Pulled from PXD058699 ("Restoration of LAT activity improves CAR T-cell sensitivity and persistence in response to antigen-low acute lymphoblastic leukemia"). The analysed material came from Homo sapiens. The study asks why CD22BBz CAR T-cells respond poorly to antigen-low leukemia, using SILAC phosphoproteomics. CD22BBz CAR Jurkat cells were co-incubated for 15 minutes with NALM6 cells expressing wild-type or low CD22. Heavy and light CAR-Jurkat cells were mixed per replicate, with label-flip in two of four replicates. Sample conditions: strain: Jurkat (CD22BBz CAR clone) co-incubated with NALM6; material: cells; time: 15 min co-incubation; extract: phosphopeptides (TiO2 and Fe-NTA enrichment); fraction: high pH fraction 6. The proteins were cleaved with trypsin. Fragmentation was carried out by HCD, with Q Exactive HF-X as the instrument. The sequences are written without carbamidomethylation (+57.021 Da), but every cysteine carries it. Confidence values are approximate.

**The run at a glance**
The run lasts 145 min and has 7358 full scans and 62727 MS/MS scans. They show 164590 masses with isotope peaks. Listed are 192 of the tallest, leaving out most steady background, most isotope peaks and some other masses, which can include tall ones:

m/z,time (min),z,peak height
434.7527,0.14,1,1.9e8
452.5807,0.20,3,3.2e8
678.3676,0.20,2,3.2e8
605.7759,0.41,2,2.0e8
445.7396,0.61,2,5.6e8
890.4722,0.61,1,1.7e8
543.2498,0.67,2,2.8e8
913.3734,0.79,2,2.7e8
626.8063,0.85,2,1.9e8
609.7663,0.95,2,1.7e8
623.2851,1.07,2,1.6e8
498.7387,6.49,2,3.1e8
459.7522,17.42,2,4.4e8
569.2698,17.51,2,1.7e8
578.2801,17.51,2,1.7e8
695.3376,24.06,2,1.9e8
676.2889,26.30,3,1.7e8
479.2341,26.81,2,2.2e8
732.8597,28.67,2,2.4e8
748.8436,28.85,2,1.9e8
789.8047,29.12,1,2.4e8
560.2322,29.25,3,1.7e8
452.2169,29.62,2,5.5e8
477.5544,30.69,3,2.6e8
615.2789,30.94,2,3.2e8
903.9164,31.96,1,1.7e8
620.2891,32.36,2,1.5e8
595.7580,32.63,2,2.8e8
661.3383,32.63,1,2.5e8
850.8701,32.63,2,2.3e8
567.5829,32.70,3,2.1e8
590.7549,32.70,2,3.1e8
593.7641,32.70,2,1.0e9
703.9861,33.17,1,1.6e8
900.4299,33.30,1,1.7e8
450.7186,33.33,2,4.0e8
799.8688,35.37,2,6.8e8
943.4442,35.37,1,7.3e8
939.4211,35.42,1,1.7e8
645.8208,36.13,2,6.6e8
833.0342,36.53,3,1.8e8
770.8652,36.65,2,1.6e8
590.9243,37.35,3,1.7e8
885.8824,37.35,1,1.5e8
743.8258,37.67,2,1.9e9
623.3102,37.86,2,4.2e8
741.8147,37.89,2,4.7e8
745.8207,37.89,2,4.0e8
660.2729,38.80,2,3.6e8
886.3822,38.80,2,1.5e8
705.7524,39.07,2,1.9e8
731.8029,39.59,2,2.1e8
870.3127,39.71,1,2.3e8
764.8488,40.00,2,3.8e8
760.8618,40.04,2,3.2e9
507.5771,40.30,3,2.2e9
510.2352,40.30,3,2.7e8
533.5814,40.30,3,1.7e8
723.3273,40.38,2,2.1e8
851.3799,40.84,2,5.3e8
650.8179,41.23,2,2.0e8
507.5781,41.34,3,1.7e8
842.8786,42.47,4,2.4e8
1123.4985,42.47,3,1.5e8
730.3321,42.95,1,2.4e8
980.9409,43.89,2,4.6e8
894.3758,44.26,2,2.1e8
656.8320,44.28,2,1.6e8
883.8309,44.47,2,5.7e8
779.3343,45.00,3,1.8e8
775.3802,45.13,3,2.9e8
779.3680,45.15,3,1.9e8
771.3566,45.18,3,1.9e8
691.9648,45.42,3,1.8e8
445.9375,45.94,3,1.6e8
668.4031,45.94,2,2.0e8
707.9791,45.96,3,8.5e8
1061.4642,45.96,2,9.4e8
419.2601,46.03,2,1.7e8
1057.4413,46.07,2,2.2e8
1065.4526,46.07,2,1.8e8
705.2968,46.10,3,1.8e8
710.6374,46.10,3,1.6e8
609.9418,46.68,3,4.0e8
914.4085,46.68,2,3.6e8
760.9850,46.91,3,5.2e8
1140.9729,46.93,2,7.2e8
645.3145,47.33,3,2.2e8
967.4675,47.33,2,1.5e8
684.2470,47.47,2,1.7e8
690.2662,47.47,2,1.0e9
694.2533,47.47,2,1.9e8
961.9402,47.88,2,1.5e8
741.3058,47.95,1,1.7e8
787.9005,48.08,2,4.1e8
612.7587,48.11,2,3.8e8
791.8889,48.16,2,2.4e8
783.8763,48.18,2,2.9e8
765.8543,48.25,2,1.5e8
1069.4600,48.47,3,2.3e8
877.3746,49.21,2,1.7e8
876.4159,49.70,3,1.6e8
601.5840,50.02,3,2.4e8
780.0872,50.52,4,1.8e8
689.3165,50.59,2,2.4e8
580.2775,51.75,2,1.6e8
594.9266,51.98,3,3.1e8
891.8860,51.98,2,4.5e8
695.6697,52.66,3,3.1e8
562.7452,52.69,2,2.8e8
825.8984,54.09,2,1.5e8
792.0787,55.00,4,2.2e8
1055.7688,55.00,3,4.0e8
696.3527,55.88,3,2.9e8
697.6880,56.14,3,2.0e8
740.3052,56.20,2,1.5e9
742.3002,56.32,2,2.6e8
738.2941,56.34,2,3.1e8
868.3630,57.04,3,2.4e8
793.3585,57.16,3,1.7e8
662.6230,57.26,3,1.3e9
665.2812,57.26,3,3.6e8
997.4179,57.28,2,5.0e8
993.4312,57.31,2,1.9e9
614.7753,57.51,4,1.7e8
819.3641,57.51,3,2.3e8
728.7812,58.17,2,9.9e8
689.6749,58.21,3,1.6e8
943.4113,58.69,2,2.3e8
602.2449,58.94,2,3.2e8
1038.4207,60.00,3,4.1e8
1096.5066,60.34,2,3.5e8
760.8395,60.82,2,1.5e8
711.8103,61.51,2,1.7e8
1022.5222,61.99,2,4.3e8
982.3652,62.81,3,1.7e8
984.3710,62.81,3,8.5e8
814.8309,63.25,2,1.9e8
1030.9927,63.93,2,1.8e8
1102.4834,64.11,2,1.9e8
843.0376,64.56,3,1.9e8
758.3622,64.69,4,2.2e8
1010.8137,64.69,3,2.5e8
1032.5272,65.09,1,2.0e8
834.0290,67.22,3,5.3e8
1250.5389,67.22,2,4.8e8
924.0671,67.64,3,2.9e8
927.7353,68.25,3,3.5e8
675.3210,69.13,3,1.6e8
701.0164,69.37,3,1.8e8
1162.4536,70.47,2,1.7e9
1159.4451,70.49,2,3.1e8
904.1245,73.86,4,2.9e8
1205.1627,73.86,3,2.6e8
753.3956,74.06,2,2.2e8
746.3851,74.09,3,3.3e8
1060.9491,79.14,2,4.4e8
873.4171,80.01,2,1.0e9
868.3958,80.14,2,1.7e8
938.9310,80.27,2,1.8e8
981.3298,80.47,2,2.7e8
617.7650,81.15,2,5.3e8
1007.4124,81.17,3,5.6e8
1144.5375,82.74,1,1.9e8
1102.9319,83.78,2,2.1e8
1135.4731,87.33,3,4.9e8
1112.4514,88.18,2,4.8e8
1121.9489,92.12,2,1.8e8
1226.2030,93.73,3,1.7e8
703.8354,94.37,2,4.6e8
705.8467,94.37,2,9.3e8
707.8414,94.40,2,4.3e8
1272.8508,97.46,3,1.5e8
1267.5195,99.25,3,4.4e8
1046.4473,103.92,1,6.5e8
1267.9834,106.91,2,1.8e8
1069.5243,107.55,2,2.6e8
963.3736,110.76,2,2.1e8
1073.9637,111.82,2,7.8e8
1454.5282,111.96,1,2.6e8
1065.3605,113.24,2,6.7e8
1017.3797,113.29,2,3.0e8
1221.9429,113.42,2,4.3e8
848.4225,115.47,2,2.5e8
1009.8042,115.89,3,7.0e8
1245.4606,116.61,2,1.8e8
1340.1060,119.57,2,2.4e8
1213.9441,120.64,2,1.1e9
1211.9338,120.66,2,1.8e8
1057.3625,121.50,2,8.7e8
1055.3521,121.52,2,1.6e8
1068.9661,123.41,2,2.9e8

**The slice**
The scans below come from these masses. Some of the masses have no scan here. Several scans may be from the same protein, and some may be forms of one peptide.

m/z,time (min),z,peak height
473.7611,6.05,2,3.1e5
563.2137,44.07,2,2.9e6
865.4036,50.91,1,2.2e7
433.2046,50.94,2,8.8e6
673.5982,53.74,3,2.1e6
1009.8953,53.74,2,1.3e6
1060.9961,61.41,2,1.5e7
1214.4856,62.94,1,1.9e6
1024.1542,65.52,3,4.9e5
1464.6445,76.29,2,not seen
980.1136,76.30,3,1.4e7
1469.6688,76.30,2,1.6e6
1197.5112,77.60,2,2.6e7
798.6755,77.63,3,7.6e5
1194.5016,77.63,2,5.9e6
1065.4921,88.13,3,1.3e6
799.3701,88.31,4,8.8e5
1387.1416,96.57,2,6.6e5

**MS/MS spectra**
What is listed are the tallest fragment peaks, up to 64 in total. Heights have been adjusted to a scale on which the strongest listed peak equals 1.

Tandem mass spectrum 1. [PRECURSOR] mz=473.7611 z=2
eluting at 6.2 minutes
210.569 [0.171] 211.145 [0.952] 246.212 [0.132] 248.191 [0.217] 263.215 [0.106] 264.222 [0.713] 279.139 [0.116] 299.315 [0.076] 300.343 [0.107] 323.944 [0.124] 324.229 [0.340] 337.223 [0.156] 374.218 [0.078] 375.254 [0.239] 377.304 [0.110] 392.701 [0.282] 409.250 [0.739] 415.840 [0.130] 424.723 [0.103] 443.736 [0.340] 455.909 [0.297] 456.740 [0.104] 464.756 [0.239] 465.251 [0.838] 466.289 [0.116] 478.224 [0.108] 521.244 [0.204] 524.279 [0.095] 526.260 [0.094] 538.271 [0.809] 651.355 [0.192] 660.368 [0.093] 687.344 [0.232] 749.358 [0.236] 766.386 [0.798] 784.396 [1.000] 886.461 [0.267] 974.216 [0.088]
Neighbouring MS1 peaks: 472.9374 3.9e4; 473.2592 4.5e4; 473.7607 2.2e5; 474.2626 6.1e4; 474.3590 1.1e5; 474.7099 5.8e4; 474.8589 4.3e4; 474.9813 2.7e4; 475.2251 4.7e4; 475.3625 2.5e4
Proposed sequence: R(+6)PYDLDR(+6)
Reliability: confident, 99%
Could also be: none in contention
Protein: Scaffold attachment factor B1 (SAFB, Q15424) (or a close relative)
Annotated peaks:
y2-NH3 279.139
y6++ 392.701
y3 409.250
precursor-H2O++ 464.756
precursor-NH3++ 465.251
b4-NH3 521.244
y4 524.279
b4 538.271
b5 651.355
y5 687.344
b6-NH3 749.358
b6 766.386
y6 784.396

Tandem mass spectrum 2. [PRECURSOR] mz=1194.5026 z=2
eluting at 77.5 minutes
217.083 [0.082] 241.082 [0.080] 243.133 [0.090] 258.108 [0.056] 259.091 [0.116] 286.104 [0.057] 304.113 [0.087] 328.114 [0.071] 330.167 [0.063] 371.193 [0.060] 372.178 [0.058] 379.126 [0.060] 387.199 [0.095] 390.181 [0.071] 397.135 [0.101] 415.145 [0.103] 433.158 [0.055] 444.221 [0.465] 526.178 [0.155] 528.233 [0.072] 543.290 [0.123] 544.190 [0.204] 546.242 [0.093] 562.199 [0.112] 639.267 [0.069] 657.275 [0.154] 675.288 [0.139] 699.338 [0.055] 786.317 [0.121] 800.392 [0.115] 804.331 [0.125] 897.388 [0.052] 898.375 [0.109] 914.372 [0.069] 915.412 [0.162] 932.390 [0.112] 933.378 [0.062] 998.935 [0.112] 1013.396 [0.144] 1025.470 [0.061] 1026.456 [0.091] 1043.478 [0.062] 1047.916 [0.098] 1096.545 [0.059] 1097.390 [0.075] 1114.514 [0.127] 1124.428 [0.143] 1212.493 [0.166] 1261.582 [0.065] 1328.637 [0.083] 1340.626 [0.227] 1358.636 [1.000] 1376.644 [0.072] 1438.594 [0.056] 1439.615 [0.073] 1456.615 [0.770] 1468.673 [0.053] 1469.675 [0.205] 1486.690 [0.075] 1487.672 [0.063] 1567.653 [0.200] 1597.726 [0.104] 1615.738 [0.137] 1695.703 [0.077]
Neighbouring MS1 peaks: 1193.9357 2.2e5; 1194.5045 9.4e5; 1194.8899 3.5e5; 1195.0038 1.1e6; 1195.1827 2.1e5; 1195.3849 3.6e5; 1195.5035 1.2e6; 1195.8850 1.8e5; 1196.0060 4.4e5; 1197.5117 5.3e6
Proposed sequence: EESSELEQPFAQDTS(ph)SVGPDR
Reliability: tentative, 50%
Could also be: EESSELEQPFAQDTSS(ph)VGPDR (tentative, 45%)
The site of the modification is ambiguous.
Protein: Scaffold attachment factor B1 (SAFB, Q15424) (or a close relative)
Annotated peaks (best match):
internal ES 217.083
b2-H2O 241.082
internal EL 243.133
internal EQ 258.108
b2 259.091
internal ESS-H2O 286.104
internal ESS 304.113
b3-H2O 328.114
internal SEL 330.167
internal LEQ 371.193
internal ELE 372.178
y3 387.199
b4-H2O 415.145
b4 433.158
y4 444.221
y5 543.290
b5-H2O 544.190
b5 562.199
b6-H2O 657.275
b6 675.288
y7-H3PO4 699.338
b7-H2O 786.317
y8-H3PO4 800.392
b7 804.331
y8 898.375
b8-H2O 914.372
y9-H3PO4 915.412
b8 932.390
y9 1013.396
y10-H3PO4 1043.478
y11-H3PO4 1114.514
y10-NH3 1124.428
y11 1212.493
y12-H3PO4 1261.582
y13-H3PO4 1358.636
y13-H2O 1438.594
y13 1456.615
y14-H3PO4 1486.690
y14-NH3 1567.653
y15-H3PO4 1615.738
y15-H2O 1695.703

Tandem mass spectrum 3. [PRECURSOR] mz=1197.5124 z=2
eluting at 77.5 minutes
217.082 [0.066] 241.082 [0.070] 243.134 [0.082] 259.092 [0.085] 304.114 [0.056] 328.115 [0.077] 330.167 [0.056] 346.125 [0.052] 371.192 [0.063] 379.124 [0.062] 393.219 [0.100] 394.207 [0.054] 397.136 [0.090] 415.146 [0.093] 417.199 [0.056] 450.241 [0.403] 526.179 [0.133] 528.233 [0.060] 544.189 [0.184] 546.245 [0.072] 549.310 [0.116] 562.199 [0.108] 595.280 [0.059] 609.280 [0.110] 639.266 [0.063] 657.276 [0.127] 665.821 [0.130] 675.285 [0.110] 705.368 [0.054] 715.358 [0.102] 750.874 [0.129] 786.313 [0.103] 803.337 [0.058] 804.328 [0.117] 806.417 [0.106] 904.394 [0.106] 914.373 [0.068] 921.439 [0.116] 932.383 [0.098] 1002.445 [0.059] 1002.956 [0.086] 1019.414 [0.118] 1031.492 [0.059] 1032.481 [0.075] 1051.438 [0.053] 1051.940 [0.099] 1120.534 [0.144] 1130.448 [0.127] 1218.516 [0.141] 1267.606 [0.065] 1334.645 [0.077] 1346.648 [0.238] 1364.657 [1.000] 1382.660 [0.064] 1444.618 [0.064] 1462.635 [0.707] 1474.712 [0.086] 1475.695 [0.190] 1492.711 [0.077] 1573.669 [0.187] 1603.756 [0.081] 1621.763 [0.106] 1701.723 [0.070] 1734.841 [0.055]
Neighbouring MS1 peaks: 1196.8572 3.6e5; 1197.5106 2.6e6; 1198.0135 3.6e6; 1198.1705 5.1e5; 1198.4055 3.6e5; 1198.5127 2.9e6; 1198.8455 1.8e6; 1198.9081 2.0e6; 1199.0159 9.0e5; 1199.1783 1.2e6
Proposed sequence: EESSELEQPFAQDTS(ph)SVGPDR(+6)
Reliability: tentative, 60%
Could also be: EESSELEQPFAQDTSS(ph)VGPDR(+6) (tentative, 40%)
The site of the modification is ambiguous.
Protein: Scaffold attachment factor B1 (SAFB, Q15424) (or a close relative)
Annotated peaks (best match):
internal ES 217.082
b2-H2O 241.082
internal EL 243.134
b2 259.092
internal ESS 304.114
b3-H2O 328.115
internal SEL 330.167
b3 346.125
internal LEQ 371.192
y3 393.219
b4-H2O 415.146
internal SSEL 417.199
y4 450.241
b5-H2O 544.189
y5 549.310
b5 562.199
b6-H2O 657.276
b6 675.285
y7-H3PO4 705.368
b7-H2O 786.313
y7 803.337
b7 804.328
y8-H3PO4 806.417
y8 904.394
b8-H2O 914.373
y9-H3PO4 921.439
b8 932.383
y9 1019.414
y11-H3PO4 1120.534
y10-NH3 1130.448
y11 1218.516
y12-H3PO4 1267.606
y13-H3PO4 1364.657
y13-H2O 1444.618
y13 1462.635
y14-H3PO4 1492.711
b14-H2O 1573.669
y15-H3PO4 1621.763
y15-H2O 1701.723
y16-H3PO4 1734.841

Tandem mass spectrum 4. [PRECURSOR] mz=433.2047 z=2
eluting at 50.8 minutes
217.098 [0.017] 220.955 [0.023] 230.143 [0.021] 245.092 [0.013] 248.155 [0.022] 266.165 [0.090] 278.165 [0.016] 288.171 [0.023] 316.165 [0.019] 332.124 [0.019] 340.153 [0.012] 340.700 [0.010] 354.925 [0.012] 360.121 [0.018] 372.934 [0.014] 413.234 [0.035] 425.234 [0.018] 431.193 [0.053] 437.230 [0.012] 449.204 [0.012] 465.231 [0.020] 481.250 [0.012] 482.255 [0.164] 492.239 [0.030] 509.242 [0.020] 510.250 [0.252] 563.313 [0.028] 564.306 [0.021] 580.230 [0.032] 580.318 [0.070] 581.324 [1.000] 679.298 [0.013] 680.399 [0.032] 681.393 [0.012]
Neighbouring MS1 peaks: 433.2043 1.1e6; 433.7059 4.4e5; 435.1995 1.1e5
Proposed sequence: SVVS(ph)FDK(+4)
Reliability: confident, 99%
Could also be: none in contention
Protein: Scaffold attachment factor B1 (SAFB, Q15424)
Annotated peaks:
y2-H2O 248.155
y2 266.165
y5++ 340.153
y6-H3PO4++ 340.700
y3 413.234
y4-H3PO4 482.255
y4 580.230
y5-H3PO4 581.324
y5 679.298

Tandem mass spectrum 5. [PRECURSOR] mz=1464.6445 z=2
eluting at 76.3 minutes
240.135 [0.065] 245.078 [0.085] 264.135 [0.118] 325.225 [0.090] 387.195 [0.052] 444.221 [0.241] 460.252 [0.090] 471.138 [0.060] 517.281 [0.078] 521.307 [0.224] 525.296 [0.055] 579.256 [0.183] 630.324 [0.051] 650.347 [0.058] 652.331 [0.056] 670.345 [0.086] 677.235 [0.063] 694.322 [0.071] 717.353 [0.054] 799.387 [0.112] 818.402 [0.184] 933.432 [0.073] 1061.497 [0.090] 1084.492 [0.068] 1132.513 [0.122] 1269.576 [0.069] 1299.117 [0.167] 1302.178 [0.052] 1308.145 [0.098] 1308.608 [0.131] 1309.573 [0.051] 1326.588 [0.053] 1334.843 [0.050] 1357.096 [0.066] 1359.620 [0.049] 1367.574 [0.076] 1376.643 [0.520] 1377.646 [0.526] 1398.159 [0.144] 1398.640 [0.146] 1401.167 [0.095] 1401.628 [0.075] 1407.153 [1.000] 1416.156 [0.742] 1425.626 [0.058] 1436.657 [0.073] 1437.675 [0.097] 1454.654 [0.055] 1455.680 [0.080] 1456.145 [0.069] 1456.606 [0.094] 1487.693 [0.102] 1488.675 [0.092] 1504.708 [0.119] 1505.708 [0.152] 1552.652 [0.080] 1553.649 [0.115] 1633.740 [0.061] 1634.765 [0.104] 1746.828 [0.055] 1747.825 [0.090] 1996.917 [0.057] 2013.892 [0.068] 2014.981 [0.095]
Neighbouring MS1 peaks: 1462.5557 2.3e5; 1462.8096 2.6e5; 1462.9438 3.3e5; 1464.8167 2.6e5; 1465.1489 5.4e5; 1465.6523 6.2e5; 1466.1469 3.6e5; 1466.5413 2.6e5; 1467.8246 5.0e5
Proposed sequence: SEPVKEES(ph)SELEQPFAQDTSSVGPDR
Reliability: tentative, 55%
Could also be: SEPVKEESS(ph)ELEQPFAQDTSSVGPDR (tentative, 45%)
The site of the modification is ambiguous.
Protein: Scaffold attachment factor B1 (SAFB, Q15424) (or a close relative)
Annotated peaks (best match):
internal PVK 325.225
y3 387.195
y4 444.221
y6 630.324
b6-H2O 652.331
b6 670.345
y7 717.353
b7 799.387
y8 818.402
y9 933.432
y10 1061.497
b10-H3PO4 1084.492
y11 1132.513
b12-H3PO4 1326.588
y13-NH3 1359.620
y13 1376.643
y13 isotope 1377.646
b13-H3PO4 1454.654
precursor-NH3++ 1456.145
y14-NH3 1487.693
y14 1504.708
y14 isotope 1505.708
b13 1552.652
b13 isotope 1553.649
y15 1633.740
y16 1746.828
y16 isotope 1747.825

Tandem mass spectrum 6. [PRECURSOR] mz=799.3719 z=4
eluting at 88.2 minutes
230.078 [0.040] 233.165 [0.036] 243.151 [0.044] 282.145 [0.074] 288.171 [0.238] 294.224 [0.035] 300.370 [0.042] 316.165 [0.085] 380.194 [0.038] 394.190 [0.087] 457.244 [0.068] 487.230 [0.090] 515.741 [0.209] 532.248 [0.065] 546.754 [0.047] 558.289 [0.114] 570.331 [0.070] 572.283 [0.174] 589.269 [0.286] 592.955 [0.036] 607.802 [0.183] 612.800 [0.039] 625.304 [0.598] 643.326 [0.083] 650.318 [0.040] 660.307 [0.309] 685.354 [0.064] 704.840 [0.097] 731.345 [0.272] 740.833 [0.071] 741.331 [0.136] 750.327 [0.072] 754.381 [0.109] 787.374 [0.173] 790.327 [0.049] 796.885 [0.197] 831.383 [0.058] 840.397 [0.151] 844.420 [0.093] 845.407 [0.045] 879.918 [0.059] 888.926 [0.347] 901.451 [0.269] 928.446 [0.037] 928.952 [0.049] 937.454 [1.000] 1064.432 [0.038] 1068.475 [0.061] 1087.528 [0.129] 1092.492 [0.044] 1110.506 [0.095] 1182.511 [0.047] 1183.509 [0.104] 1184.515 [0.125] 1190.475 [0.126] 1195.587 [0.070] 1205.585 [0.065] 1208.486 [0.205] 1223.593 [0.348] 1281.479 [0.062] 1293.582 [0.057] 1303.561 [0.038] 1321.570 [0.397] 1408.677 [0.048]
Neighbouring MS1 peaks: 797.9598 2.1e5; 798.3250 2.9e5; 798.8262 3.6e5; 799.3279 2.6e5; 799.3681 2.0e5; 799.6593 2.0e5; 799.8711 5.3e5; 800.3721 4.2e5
Proposed sequence: KGDGVLDS(ph)PDSGLPPSPSPSHWGLAAGGGGGER
Reliability: confident, 98%
Could also be: none in contention
Protein: Refilin-B (RFLNB, Q8N5W9)
Annotated peaks:
internal GDG 230.078
internal PPS 282.145
b5 457.244
y6 532.248
b6 570.331
y7 589.269
y19+++ 592.955
y13++ 612.800
y20+++ 625.304
y8 660.307
b7 685.354
y15++ 704.840
y9 731.345
b8-H3PO4 754.381
y17++ 796.885
y18++ 840.397
y19-H2O++ 879.918
y19++ 888.926
y11 901.451
y20-H2O++ 928.446
y20-H2O++ isotope 928.952
y20++ 937.454
b10 1064.432
y12 1087.528
b12-H3PO4 1110.506
b12-H2O 1190.475
b12 1208.486
b13-H3PO4 1223.593
a13 1293.582
b13-H2O 1303.561
b13 1321.570
y15 1408.677

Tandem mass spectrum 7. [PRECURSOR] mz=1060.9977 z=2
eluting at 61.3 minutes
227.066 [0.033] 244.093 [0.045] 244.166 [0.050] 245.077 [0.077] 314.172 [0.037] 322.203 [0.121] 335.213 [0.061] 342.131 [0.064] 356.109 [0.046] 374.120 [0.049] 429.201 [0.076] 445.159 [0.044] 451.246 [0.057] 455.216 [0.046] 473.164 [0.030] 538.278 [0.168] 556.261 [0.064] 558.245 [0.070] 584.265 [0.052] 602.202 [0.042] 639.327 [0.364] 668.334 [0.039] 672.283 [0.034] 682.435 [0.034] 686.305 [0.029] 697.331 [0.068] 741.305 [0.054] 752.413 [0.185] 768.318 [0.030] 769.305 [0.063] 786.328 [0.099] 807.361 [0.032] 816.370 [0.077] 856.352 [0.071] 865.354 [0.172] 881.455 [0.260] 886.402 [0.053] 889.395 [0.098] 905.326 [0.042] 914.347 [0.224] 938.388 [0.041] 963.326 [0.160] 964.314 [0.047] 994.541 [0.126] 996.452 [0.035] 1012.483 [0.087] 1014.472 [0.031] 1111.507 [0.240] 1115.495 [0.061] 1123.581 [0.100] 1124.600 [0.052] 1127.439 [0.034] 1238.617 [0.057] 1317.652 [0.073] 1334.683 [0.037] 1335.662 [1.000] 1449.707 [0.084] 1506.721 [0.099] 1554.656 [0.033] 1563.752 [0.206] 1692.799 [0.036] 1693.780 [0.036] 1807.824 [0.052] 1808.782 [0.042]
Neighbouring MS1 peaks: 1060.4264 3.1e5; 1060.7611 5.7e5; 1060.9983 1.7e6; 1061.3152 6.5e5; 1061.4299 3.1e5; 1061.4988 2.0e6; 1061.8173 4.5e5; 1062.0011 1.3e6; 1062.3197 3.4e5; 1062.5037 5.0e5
Proposed sequence: AIEDEGGNPDEIEITSEGNK(+4)
Reliability: confident, 99%
Could also be: none in contention
Protein: Scaffold attachment factor B1 (SAFB, Q15424)
Annotated peaks:
internal ED-H2O 227.066
internal EGG 244.093
internal ED 245.077
b3 314.172
y3 322.203
internal PDE 342.131
internal EDE-H2O 356.109
internal EDE 374.120
b4 429.201
y4 451.246
internal PDEI 455.216
y5 538.278
b5 558.245
y6 639.327
y12++ 668.334
b7 672.283
y7 752.413
b8-H2O 768.318
b8-NH3 769.305
b8 786.328
y8 881.455
y9 994.541
y10 1123.581
b11 1127.439
y11 1238.617
y12-H2O 1317.652
y12 1335.662
y13 1449.707
y14 1506.721
y15 1563.752
y16 1692.799
y17 1807.824

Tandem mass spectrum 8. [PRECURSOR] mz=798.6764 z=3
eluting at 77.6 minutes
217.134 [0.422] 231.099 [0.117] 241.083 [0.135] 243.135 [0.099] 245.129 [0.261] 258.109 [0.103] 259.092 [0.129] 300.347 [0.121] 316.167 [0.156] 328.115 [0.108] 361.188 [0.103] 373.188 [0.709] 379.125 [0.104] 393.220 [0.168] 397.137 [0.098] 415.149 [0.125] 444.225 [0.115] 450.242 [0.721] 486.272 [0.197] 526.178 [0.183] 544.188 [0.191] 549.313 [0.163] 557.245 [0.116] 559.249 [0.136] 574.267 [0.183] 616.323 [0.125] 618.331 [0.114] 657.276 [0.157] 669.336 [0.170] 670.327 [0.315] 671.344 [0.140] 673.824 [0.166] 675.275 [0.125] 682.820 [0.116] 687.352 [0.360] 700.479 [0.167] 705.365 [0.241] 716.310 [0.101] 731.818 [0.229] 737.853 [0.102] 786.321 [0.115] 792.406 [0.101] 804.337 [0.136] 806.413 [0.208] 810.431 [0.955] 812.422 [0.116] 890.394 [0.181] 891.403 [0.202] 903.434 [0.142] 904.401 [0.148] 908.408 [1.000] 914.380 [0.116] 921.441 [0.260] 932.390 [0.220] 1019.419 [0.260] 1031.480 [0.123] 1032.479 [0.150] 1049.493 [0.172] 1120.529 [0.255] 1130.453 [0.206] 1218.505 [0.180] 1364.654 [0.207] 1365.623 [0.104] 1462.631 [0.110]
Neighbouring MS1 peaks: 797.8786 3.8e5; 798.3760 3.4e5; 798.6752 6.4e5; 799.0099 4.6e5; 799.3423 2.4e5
Proposed sequence: EESSELEQPFAQDTSS(ph)VGPDR(+6)
Reliability: confident, 98%
Could also be: none in contention
Protein: Scaffold attachment factor B1 (SAFB, Q15424) (or a close relative)
Annotated peaks:
internal PF-CO 217.134
a2 231.099
b2-H2O 241.083
internal EL 243.135
internal PF 245.129
internal EQ 258.109
b2 259.092
internal PFA 316.167
b3-H2O 328.115
internal QPF 373.188
y3 393.220
b4-H2O 415.149
internal QPFA 444.225
y4 450.242
b5-H2O 544.188
y5 549.313
internal PFAQD 559.249
y6-H3PO4 618.331
b6-H2O 657.276
b6 675.275
y13-H3PO4++ 682.820
y7-H3PO4 705.365
y6 716.310
y13++ 731.818
b7-H2O 786.321
b7 804.337
y8-H3PO4 806.413
y8 904.401
y16-NH3++ 908.408
b8-H2O 914.380
y9-H3PO4 921.441
b8 932.390
y9 1019.419
y10-H3PO4 1049.493
y11-H3PO4 1120.529
y10-NH3 1130.453
y11 1218.505
y13-H3PO4 1364.654
y13 1462.631

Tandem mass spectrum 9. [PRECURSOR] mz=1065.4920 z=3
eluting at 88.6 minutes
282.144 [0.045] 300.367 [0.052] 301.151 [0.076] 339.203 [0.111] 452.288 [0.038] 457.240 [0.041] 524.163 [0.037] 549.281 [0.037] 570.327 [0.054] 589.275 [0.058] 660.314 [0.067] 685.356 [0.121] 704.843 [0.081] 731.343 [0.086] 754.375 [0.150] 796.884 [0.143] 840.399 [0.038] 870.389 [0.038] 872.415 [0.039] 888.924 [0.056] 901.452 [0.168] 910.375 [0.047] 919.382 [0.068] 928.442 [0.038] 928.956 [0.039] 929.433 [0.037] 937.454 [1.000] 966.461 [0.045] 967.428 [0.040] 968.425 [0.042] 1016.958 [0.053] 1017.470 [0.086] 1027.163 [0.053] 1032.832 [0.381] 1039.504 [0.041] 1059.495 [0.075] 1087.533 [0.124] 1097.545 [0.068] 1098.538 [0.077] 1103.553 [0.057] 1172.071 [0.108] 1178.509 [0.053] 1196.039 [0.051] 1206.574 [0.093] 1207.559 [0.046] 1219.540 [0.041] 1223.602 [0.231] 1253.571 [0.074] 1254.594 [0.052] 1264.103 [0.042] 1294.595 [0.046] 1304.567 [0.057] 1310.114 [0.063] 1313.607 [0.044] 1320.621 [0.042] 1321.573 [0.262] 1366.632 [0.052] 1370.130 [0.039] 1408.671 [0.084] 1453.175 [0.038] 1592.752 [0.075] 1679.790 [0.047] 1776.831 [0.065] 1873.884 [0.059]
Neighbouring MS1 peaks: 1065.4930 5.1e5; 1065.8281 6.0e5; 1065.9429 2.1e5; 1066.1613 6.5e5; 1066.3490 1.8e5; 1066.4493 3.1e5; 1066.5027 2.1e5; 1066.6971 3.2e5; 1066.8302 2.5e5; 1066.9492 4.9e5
The same neutral mass as scan 6, in a different charge state and at about the same time. Shared peaks include that scan's y11, y12, y15, y15++, y17++, y18++, y19++ and y20++.
Proposed sequence: KGDGVLDS(ph)PDSGLPPSPSPSHWGLAAGGGGGER
Reliability: confident, 98%
Could also be: none in contention
Protein: Refilin-B (RFLNB, Q8N5W9)
Annotated peaks:
internal PPS 282.144
b3 301.151
b5 457.240
b6 570.327
y7 589.275
y8 660.314
b7 685.356
y15++ 704.843
y9 731.343
b8-H3PO4 754.375
y17++ 796.884
y18++ 840.399
y19++ 888.924
y11 901.452
y20-H2O++ 928.442
y20++ 937.454
b10-H3PO4 966.461
precursor-H3PO4+++ 1032.832
precursor-H2O+++ 1059.495
y12 1087.533
b22-H3PO4++ 1098.538
y25++ 1172.071
y13-H2O 1206.574
y13-NH3 1207.559
b13-H3PO4 1223.602
b26-H3PO4++ 1254.594
y27-H3PO4++ 1264.103
y14-NH3 1294.595
y27-NH3++ 1304.567
b13 1321.573
y15 1408.671
y17 1592.752
y18 1679.790
y19 1776.831
y20 1873.884

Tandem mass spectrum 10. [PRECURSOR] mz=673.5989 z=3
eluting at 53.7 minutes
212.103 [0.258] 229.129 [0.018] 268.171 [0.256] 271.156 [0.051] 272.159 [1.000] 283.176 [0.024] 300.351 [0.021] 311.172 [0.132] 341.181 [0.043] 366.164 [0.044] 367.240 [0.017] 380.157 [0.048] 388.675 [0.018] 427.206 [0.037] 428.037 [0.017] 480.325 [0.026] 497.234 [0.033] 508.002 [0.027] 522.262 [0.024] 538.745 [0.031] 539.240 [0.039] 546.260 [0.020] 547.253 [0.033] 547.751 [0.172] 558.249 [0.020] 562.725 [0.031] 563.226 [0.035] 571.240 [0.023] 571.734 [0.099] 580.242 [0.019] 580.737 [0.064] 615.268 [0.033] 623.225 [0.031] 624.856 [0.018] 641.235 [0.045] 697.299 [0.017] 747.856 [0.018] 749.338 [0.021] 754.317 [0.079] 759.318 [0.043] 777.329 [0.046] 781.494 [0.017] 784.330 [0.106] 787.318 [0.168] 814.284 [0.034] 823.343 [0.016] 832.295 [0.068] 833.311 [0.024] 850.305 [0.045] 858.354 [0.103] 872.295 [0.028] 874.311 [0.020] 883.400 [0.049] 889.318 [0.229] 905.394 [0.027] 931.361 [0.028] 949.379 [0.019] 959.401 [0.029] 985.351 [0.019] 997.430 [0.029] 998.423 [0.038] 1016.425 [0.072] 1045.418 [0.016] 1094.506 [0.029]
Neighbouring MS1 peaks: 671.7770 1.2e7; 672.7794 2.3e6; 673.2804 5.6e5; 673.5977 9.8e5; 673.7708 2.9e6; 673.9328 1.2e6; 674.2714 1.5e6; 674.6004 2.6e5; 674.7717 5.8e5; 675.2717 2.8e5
Proposed sequence: EDDR(+6)S(ph)WQGTADGGMMDR(+6)
Reliability: fairly confident, 90%
Could also be: none in contention
Protein: Scaffold attachment factor B1 (SAFB, Q15424)
Annotated peaks:
y3 427.206
y4 558.249
y5 615.268
b6-H3PO4 777.329
y7 787.318
y8 858.354
y9 959.401
b7-H2O 985.351
y10 1016.425

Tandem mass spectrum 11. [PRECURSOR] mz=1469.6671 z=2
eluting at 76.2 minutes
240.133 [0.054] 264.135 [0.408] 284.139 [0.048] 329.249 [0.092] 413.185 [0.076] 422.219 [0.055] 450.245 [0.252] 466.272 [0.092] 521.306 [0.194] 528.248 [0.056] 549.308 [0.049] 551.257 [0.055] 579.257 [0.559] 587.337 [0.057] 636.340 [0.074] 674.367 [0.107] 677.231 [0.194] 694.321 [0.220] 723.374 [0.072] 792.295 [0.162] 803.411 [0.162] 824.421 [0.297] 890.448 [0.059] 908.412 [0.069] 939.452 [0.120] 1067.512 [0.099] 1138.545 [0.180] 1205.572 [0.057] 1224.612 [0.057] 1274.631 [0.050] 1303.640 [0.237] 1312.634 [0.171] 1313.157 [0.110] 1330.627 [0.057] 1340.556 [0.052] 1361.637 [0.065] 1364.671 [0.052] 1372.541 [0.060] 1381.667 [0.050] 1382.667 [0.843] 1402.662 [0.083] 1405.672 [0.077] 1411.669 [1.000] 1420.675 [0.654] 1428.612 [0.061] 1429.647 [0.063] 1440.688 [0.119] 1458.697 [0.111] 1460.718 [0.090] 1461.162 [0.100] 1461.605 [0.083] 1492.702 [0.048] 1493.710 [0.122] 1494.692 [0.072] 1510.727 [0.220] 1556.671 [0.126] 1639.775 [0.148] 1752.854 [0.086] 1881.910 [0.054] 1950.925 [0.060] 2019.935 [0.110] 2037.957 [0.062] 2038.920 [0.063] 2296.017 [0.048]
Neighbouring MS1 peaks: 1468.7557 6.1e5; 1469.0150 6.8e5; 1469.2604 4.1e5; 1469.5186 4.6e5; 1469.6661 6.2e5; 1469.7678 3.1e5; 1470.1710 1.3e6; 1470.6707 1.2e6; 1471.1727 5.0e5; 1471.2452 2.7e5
Relative to scan 8, this peptide measures about 544.31 Da heavier. Shared peaks include scan 8's y4 and y5. Moved by the same mass: scan 8's b2 to 803.411 (b7 here).
Proposed sequence: SEPVK(+4)EESS(ph)ELEQPFAQDTSSVGPDR(+6)
Reliability: fairly confident, 95%
Could also be: SEPVK(+4)EES(ph)SELEQPFAQDTSSVGPDR(+6) (doubtful, 5%)
The site of the modification is ambiguous.
Protein: Scaffold attachment factor B1 (SAFB, Q15424) (or a close relative)
Annotated peaks (best match):
internal PVK(+4) 329.249
y4 450.245
y5 549.308
internal PVK(+4)EE 587.337
y6 636.340
b6 674.367
y7 723.374
b7 803.411
y8 824.421
b8 890.448
y9 939.452
y10 1067.512
y11 1138.545
y24-H3PO4++ 1312.634
b12-H3PO4 1330.627
y24++ 1361.637
y13-H2O 1364.671
y13 1382.667
precursor-H3PO4++ 1420.675
b12 1428.612
b13-H3PO4 1458.697
precursor-NH3++ 1461.162
y14-H2O 1492.702
y14-NH3 1493.710
y14 1510.727
b13 1556.671
y15 1639.775
y16 1752.854
y17 1881.910
y18-H3PO4 1950.925
y19-H3PO4 2037.957
y21-H3PO4 2296.017

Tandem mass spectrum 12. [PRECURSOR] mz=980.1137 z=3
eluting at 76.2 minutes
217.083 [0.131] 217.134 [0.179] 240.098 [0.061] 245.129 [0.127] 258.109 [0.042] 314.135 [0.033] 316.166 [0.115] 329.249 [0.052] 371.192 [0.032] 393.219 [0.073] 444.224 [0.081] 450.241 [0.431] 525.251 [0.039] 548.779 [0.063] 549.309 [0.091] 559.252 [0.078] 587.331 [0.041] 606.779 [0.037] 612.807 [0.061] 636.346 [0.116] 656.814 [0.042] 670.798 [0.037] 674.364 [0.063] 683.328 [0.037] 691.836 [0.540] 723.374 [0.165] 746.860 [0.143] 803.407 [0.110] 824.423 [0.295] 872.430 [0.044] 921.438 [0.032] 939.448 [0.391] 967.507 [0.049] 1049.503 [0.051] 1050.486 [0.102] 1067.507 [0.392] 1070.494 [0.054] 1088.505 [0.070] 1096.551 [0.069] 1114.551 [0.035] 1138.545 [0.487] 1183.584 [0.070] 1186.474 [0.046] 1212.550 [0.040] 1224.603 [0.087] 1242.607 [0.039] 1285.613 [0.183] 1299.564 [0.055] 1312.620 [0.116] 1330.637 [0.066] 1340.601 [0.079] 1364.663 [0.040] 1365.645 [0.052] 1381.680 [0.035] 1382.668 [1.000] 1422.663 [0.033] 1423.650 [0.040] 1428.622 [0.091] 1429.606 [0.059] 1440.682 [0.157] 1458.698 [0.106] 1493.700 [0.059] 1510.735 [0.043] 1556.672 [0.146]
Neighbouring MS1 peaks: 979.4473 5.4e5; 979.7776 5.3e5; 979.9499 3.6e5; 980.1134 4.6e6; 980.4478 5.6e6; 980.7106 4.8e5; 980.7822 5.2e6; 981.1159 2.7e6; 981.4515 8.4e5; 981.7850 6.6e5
Same neutral mass as scan 11, in a different charge state and at about the same time. A modification may sit on another residue here, which would move the fragments between the two sites. Recurring here: that scan's y6, y7, y8, y9, y10, y11, y13 and y14.
Proposed sequence: SEPVK(+4)EES(ph)SELEQPFAQDTSSVGPDR(+6)
Reliability: leaning, 65%
Could also be: SEPVK(+4)EESS(ph)ELEQPFAQDTSSVGPDR(+6) (doubtful, 30%)
The site of the modification is ambiguous.
Protein: Scaffold attachment factor B1 (SAFB, Q15424) (or a close relative)
Annotated peaks (best match):
b2 217.083
internal PF-CO 217.134
internal EQ-H2O 240.098
internal PF 245.129
internal EQ 258.109
b3 314.135
internal PFA 316.166
internal PVK(+4) 329.249
internal LEQ 371.192
y3 393.219
internal QPFA 444.224
y4 450.241
y10-H2O++ 525.251
y5 549.309
internal PFAQD 559.252
internal PVK(+4)EE 587.331
y6 636.346
b6 674.364
y13-NH3++ 683.328
y13++ 691.836
y7 723.374
y14-H2O++ 746.860
b7 803.407
y8 824.423
b8-H3PO4 872.430
y9-H2O 921.438
y9 939.448
y10-H2O 1049.503
y10-NH3 1050.486
y10 1067.507
b10-H3PO4 1088.505
y11 1138.545
b10 1186.474
y12 1285.613
b11 1299.564
b12-H3PO4 1330.637
y13-H2O 1364.663
y13-NH3 1365.645
y13 1382.668
b12 1428.622
b13-H3PO4 1458.698
y14-NH3 1493.700
y14 1510.735
b13 1556.672

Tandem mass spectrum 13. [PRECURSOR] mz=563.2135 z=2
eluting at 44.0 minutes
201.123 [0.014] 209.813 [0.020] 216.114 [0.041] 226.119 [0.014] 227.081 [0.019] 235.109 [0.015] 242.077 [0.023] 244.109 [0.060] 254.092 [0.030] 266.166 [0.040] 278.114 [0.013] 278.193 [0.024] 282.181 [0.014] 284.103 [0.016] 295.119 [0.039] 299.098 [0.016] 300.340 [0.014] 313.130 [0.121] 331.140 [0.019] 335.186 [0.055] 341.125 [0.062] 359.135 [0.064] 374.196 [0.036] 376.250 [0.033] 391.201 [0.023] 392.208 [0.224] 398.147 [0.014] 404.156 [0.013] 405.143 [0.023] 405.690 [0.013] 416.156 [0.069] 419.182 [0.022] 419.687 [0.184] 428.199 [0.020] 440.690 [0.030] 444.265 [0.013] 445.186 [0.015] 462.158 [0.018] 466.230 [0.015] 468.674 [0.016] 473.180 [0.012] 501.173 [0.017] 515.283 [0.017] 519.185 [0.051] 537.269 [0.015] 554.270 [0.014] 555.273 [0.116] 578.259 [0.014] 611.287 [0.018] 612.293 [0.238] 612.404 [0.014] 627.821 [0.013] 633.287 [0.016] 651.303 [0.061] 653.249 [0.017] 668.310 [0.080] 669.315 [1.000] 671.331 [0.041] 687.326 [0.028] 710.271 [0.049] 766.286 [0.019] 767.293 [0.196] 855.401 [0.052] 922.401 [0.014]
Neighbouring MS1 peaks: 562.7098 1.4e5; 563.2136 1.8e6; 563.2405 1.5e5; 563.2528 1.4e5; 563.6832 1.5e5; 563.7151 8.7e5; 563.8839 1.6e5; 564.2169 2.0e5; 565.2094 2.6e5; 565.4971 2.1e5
Proposed sequence: DGWGGYGS(ph)DK(+4)
Reliability: confident, 99%
Could also be: none in contention
Protein: Scaffold attachment factor B1 (SAFB, Q15424) (or a close relative)
Annotated peaks:
internal GW-CO 216.114
internal GW 244.109
y2 266.166
internal GGY 278.114
a3 331.140
y3-H3PO4 335.186
b3-H2O 341.125
b3 359.135
y4-H3PO4 392.208
b4-H2O 398.147
b4 416.156
y8-H3PO4++ 428.199
a5 445.186
y8-NH3++ 468.674
b5 473.180
y5-H3PO4 555.273
y6-H3PO4 612.293
y5 653.249
y7-H3PO4 669.315
y6 710.271
y7 767.293
y8-H3PO4 855.401

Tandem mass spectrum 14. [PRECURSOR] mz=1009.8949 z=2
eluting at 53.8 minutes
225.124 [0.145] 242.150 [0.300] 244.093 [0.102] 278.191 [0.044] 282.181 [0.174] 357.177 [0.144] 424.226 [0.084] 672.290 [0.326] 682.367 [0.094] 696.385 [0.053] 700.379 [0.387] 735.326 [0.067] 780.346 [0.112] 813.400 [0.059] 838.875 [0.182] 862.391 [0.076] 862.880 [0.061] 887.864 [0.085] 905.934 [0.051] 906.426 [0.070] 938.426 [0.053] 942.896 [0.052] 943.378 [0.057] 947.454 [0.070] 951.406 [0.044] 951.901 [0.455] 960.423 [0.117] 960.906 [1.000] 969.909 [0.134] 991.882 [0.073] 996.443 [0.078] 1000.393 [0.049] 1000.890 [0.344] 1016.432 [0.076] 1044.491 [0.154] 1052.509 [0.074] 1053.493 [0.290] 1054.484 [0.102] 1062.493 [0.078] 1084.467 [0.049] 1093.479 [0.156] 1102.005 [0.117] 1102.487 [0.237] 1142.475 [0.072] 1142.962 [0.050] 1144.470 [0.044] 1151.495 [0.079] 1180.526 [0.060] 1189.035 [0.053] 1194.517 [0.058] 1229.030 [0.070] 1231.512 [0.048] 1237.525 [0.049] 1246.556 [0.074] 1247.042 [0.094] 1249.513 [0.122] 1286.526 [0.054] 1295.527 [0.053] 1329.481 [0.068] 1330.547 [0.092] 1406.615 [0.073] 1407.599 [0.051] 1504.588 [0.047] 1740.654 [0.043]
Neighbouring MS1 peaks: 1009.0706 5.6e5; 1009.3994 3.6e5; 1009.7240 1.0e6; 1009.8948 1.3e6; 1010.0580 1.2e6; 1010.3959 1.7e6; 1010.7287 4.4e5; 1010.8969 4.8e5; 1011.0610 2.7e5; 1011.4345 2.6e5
Proposed sequence: EDDR(+6)S(ph)WQGTADGGMMDR(+6)
Reliability: fairly confident, 85%
Could also be: none in contention
Protein: Scaffold attachment factor B1 (SAFB, Q15424)
Annotated peaks:
internal ADG 244.093
y6 672.290
y15-H3PO4++ 838.875
y15++ 887.864
precursor-H3PO4++ 960.906
precursor-H2O++ 1000.890
y10 1016.432
y11 1144.470
b11-H3PO4 1249.513
b11-H2O 1329.481
y12 1330.547
b16-H3PO4 1740.654

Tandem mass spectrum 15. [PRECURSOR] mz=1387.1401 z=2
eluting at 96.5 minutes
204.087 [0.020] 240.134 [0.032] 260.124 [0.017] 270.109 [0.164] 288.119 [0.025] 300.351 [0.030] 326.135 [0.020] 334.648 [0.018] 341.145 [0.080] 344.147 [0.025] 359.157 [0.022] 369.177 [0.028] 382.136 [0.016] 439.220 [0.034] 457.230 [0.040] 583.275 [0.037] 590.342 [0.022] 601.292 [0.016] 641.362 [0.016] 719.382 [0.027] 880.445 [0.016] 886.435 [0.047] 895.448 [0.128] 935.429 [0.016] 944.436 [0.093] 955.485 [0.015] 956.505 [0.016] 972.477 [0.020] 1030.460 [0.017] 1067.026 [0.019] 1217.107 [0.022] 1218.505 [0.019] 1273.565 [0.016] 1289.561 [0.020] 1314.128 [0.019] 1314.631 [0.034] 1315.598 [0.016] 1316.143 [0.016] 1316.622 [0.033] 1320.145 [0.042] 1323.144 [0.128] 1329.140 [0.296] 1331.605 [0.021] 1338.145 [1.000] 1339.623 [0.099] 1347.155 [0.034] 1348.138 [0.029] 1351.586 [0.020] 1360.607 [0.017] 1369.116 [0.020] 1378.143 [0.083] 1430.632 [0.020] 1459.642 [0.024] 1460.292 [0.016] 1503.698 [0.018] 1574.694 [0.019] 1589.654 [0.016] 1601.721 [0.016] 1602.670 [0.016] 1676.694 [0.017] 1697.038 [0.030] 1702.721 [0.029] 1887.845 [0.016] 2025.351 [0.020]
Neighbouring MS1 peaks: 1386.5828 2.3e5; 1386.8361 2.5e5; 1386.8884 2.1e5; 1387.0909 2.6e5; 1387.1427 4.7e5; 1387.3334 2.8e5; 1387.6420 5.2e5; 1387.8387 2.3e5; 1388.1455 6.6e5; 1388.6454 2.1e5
Proposed sequence: (ac)-AETLSGLGDSGAAGAAALSSASS(ph)ETGTRR
Reliability: doubtful, 30%
Could also be: (ac)-AETLSGLGDSGAAGAAALSSAS(ph)SETGTRR (doubtful, 25%); (ac)-AETLSGLGDSGAAGAAALSS(ph)ASSETGTRR (doubtful, 20%); (ac)-AETLSGLGDSGAAGAAALS(ph)SASSETGTRR (doubtful, 15%)
The site of the modification is ambiguous.
Protein: Scaffold attachment factor B1 (SAFB, Q15424)
Annotated peaks (best match):
internal TGT 260.124
internal ETG-H2O 270.109
internal ETG 288.119
b3-H2O 326.135
b3 344.147
b4-H2O 439.220
b4 457.230
b6-H2O 583.275
y5 590.342
b6 601.292
y6 719.382
y20-H3PO4++ 895.448
y20-H2O++ 935.429
y20++ 944.436
b11 1030.460
y27-H3PO4++ 1217.107
y11 1218.505
y12 1331.605
precursor-H3PO4++ 1338.145
precursor-H2O++ 1378.143
y16 1601.721
y20 1887.845

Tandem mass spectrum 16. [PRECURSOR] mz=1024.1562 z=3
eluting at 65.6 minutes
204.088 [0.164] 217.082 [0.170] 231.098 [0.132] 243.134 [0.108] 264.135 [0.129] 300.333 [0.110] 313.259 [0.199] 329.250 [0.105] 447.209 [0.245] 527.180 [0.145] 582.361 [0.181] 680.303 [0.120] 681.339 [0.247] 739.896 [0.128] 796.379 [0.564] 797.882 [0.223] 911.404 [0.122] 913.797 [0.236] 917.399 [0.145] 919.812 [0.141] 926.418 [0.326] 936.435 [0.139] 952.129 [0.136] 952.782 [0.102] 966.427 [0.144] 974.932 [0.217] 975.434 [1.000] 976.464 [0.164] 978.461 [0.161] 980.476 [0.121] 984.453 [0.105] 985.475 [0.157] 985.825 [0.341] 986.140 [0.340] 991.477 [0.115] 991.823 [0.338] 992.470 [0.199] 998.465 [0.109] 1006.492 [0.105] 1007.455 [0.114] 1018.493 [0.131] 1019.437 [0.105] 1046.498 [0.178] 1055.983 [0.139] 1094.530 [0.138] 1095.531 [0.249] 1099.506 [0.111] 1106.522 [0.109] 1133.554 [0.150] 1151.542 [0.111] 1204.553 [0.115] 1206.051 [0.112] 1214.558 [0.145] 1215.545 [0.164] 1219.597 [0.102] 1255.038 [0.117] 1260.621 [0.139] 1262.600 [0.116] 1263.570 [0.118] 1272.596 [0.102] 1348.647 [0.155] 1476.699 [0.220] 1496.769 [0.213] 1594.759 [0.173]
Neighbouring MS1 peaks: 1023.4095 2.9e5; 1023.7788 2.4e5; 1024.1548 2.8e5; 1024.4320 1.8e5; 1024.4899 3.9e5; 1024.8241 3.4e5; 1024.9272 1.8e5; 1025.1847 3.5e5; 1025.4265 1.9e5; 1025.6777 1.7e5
Proposed sequence: SEPVK(+4)EESSELEQPFAQDTS(ph)SVGPDR(+6)K(+4)
Reliability: tentative, 40%
Could also be: SEPVK(+4)EESSELEQPFAQDTSS(ph)VGPDR(+6)K(+4) (doubtful, 30%); SEPVK(+4)EESSELEQPFAQDT(ph)SSVGPDR(+6)K(+4) (doubtful, 15%)
The site of the modification is ambiguous.
Protein: Scaffold attachment factor B1 (SAFB, Q15424) (or a close relative)
Annotated peaks (best match):
b2 217.082
y2 313.259
internal PVK(+4) 329.250
y5 582.361
y14++ 797.882
y16++ 926.418
y25+++ 952.129
precursor-H3PO4+++ 991.477
precursor-NH3+++ 1018.493
b10 1106.522
y10 1151.542
y22-H3PO4++ 1214.558
b11 1219.597
y22-NH3++ 1255.038
y22++ 1263.570
b12 1348.647
b13 1476.699
y14-H3PO4 1496.769
y14 1594.759

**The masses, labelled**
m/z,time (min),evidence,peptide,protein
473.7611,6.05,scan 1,R(+6)PYDLDR(+6),SAFB (or a close relative)
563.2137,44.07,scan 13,DGWGGYGS(ph)DK(+4),SAFB (or a close relative)
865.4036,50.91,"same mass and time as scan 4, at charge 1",SVVS(ph)FDK(+4),SAFB
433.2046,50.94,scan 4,SVVS(ph)FDK(+4),SAFB
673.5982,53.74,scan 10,EDDR(+6)S(ph)WQGTADGGMMDR(+6),SAFB
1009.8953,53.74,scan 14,EDDR(+6)S(ph)WQGTADGGMMDR(+6),SAFB
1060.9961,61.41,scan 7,AIEDEGGNPDEIEITSEGNK(+4),SAFB
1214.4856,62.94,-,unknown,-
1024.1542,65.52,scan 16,SEPVK(+4)EESSELEQPFAQDTS(ph)SVGPDR(+6)K(+4) (site uncertain),SAFB (or a close relative)
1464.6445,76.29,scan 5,SEPVKEES(ph)SELEQPFAQDTSSVGPDR (site uncertain),SAFB (or a close relative)
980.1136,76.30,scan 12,SEPVK(+4)EES(ph)SELEQPFAQDTSSVGPDR(+6) (site uncertain),SAFB (or a close relative)
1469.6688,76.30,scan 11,SEPVK(+4)EESS(ph)ELEQPFAQDTSSVGPDR(+6) (site uncertain),SAFB (or a close relative)
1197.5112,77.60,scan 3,EESSELEQPFAQDTS(ph)SVGPDR(+6) (site uncertain),SAFB (or a close relative)
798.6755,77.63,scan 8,EESSELEQPFAQDTSS(ph)VGPDR(+6),SAFB (or a close relative)
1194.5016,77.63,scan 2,EESSELEQPFAQDTS(ph)SVGPDR (site uncertain),SAFB (or a close relative)
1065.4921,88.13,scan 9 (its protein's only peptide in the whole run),KGDGVLDS(ph)PDSGLPPSPSPSHWGLAAGGGGGER,RFLNB (rests on one peptide)
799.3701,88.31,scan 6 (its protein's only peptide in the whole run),KGDGVLDS(ph)PDSGLPPSPSPSHWGLAAGGGGGER,RFLNB (rests on one peptide)
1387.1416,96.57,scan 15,(ac)-AETLSGLGDSGAAGAAALSSASS(ph)ETGTRR (site uncertain),SAFB

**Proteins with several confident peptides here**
- Scans 1, 2, 3, 4, 5, 7, 8, 10, 11, 12, 13, 14, 15 and 16: 9 peptides of Scaffold attachment factor B1 (SAFB, Q15424). These scans cover residues 2-30, 64-83, 227-253, 601-607, 712-718, 796-805 and 828-844 of its 915 residues. 5 of the peptides could also come from a close relative.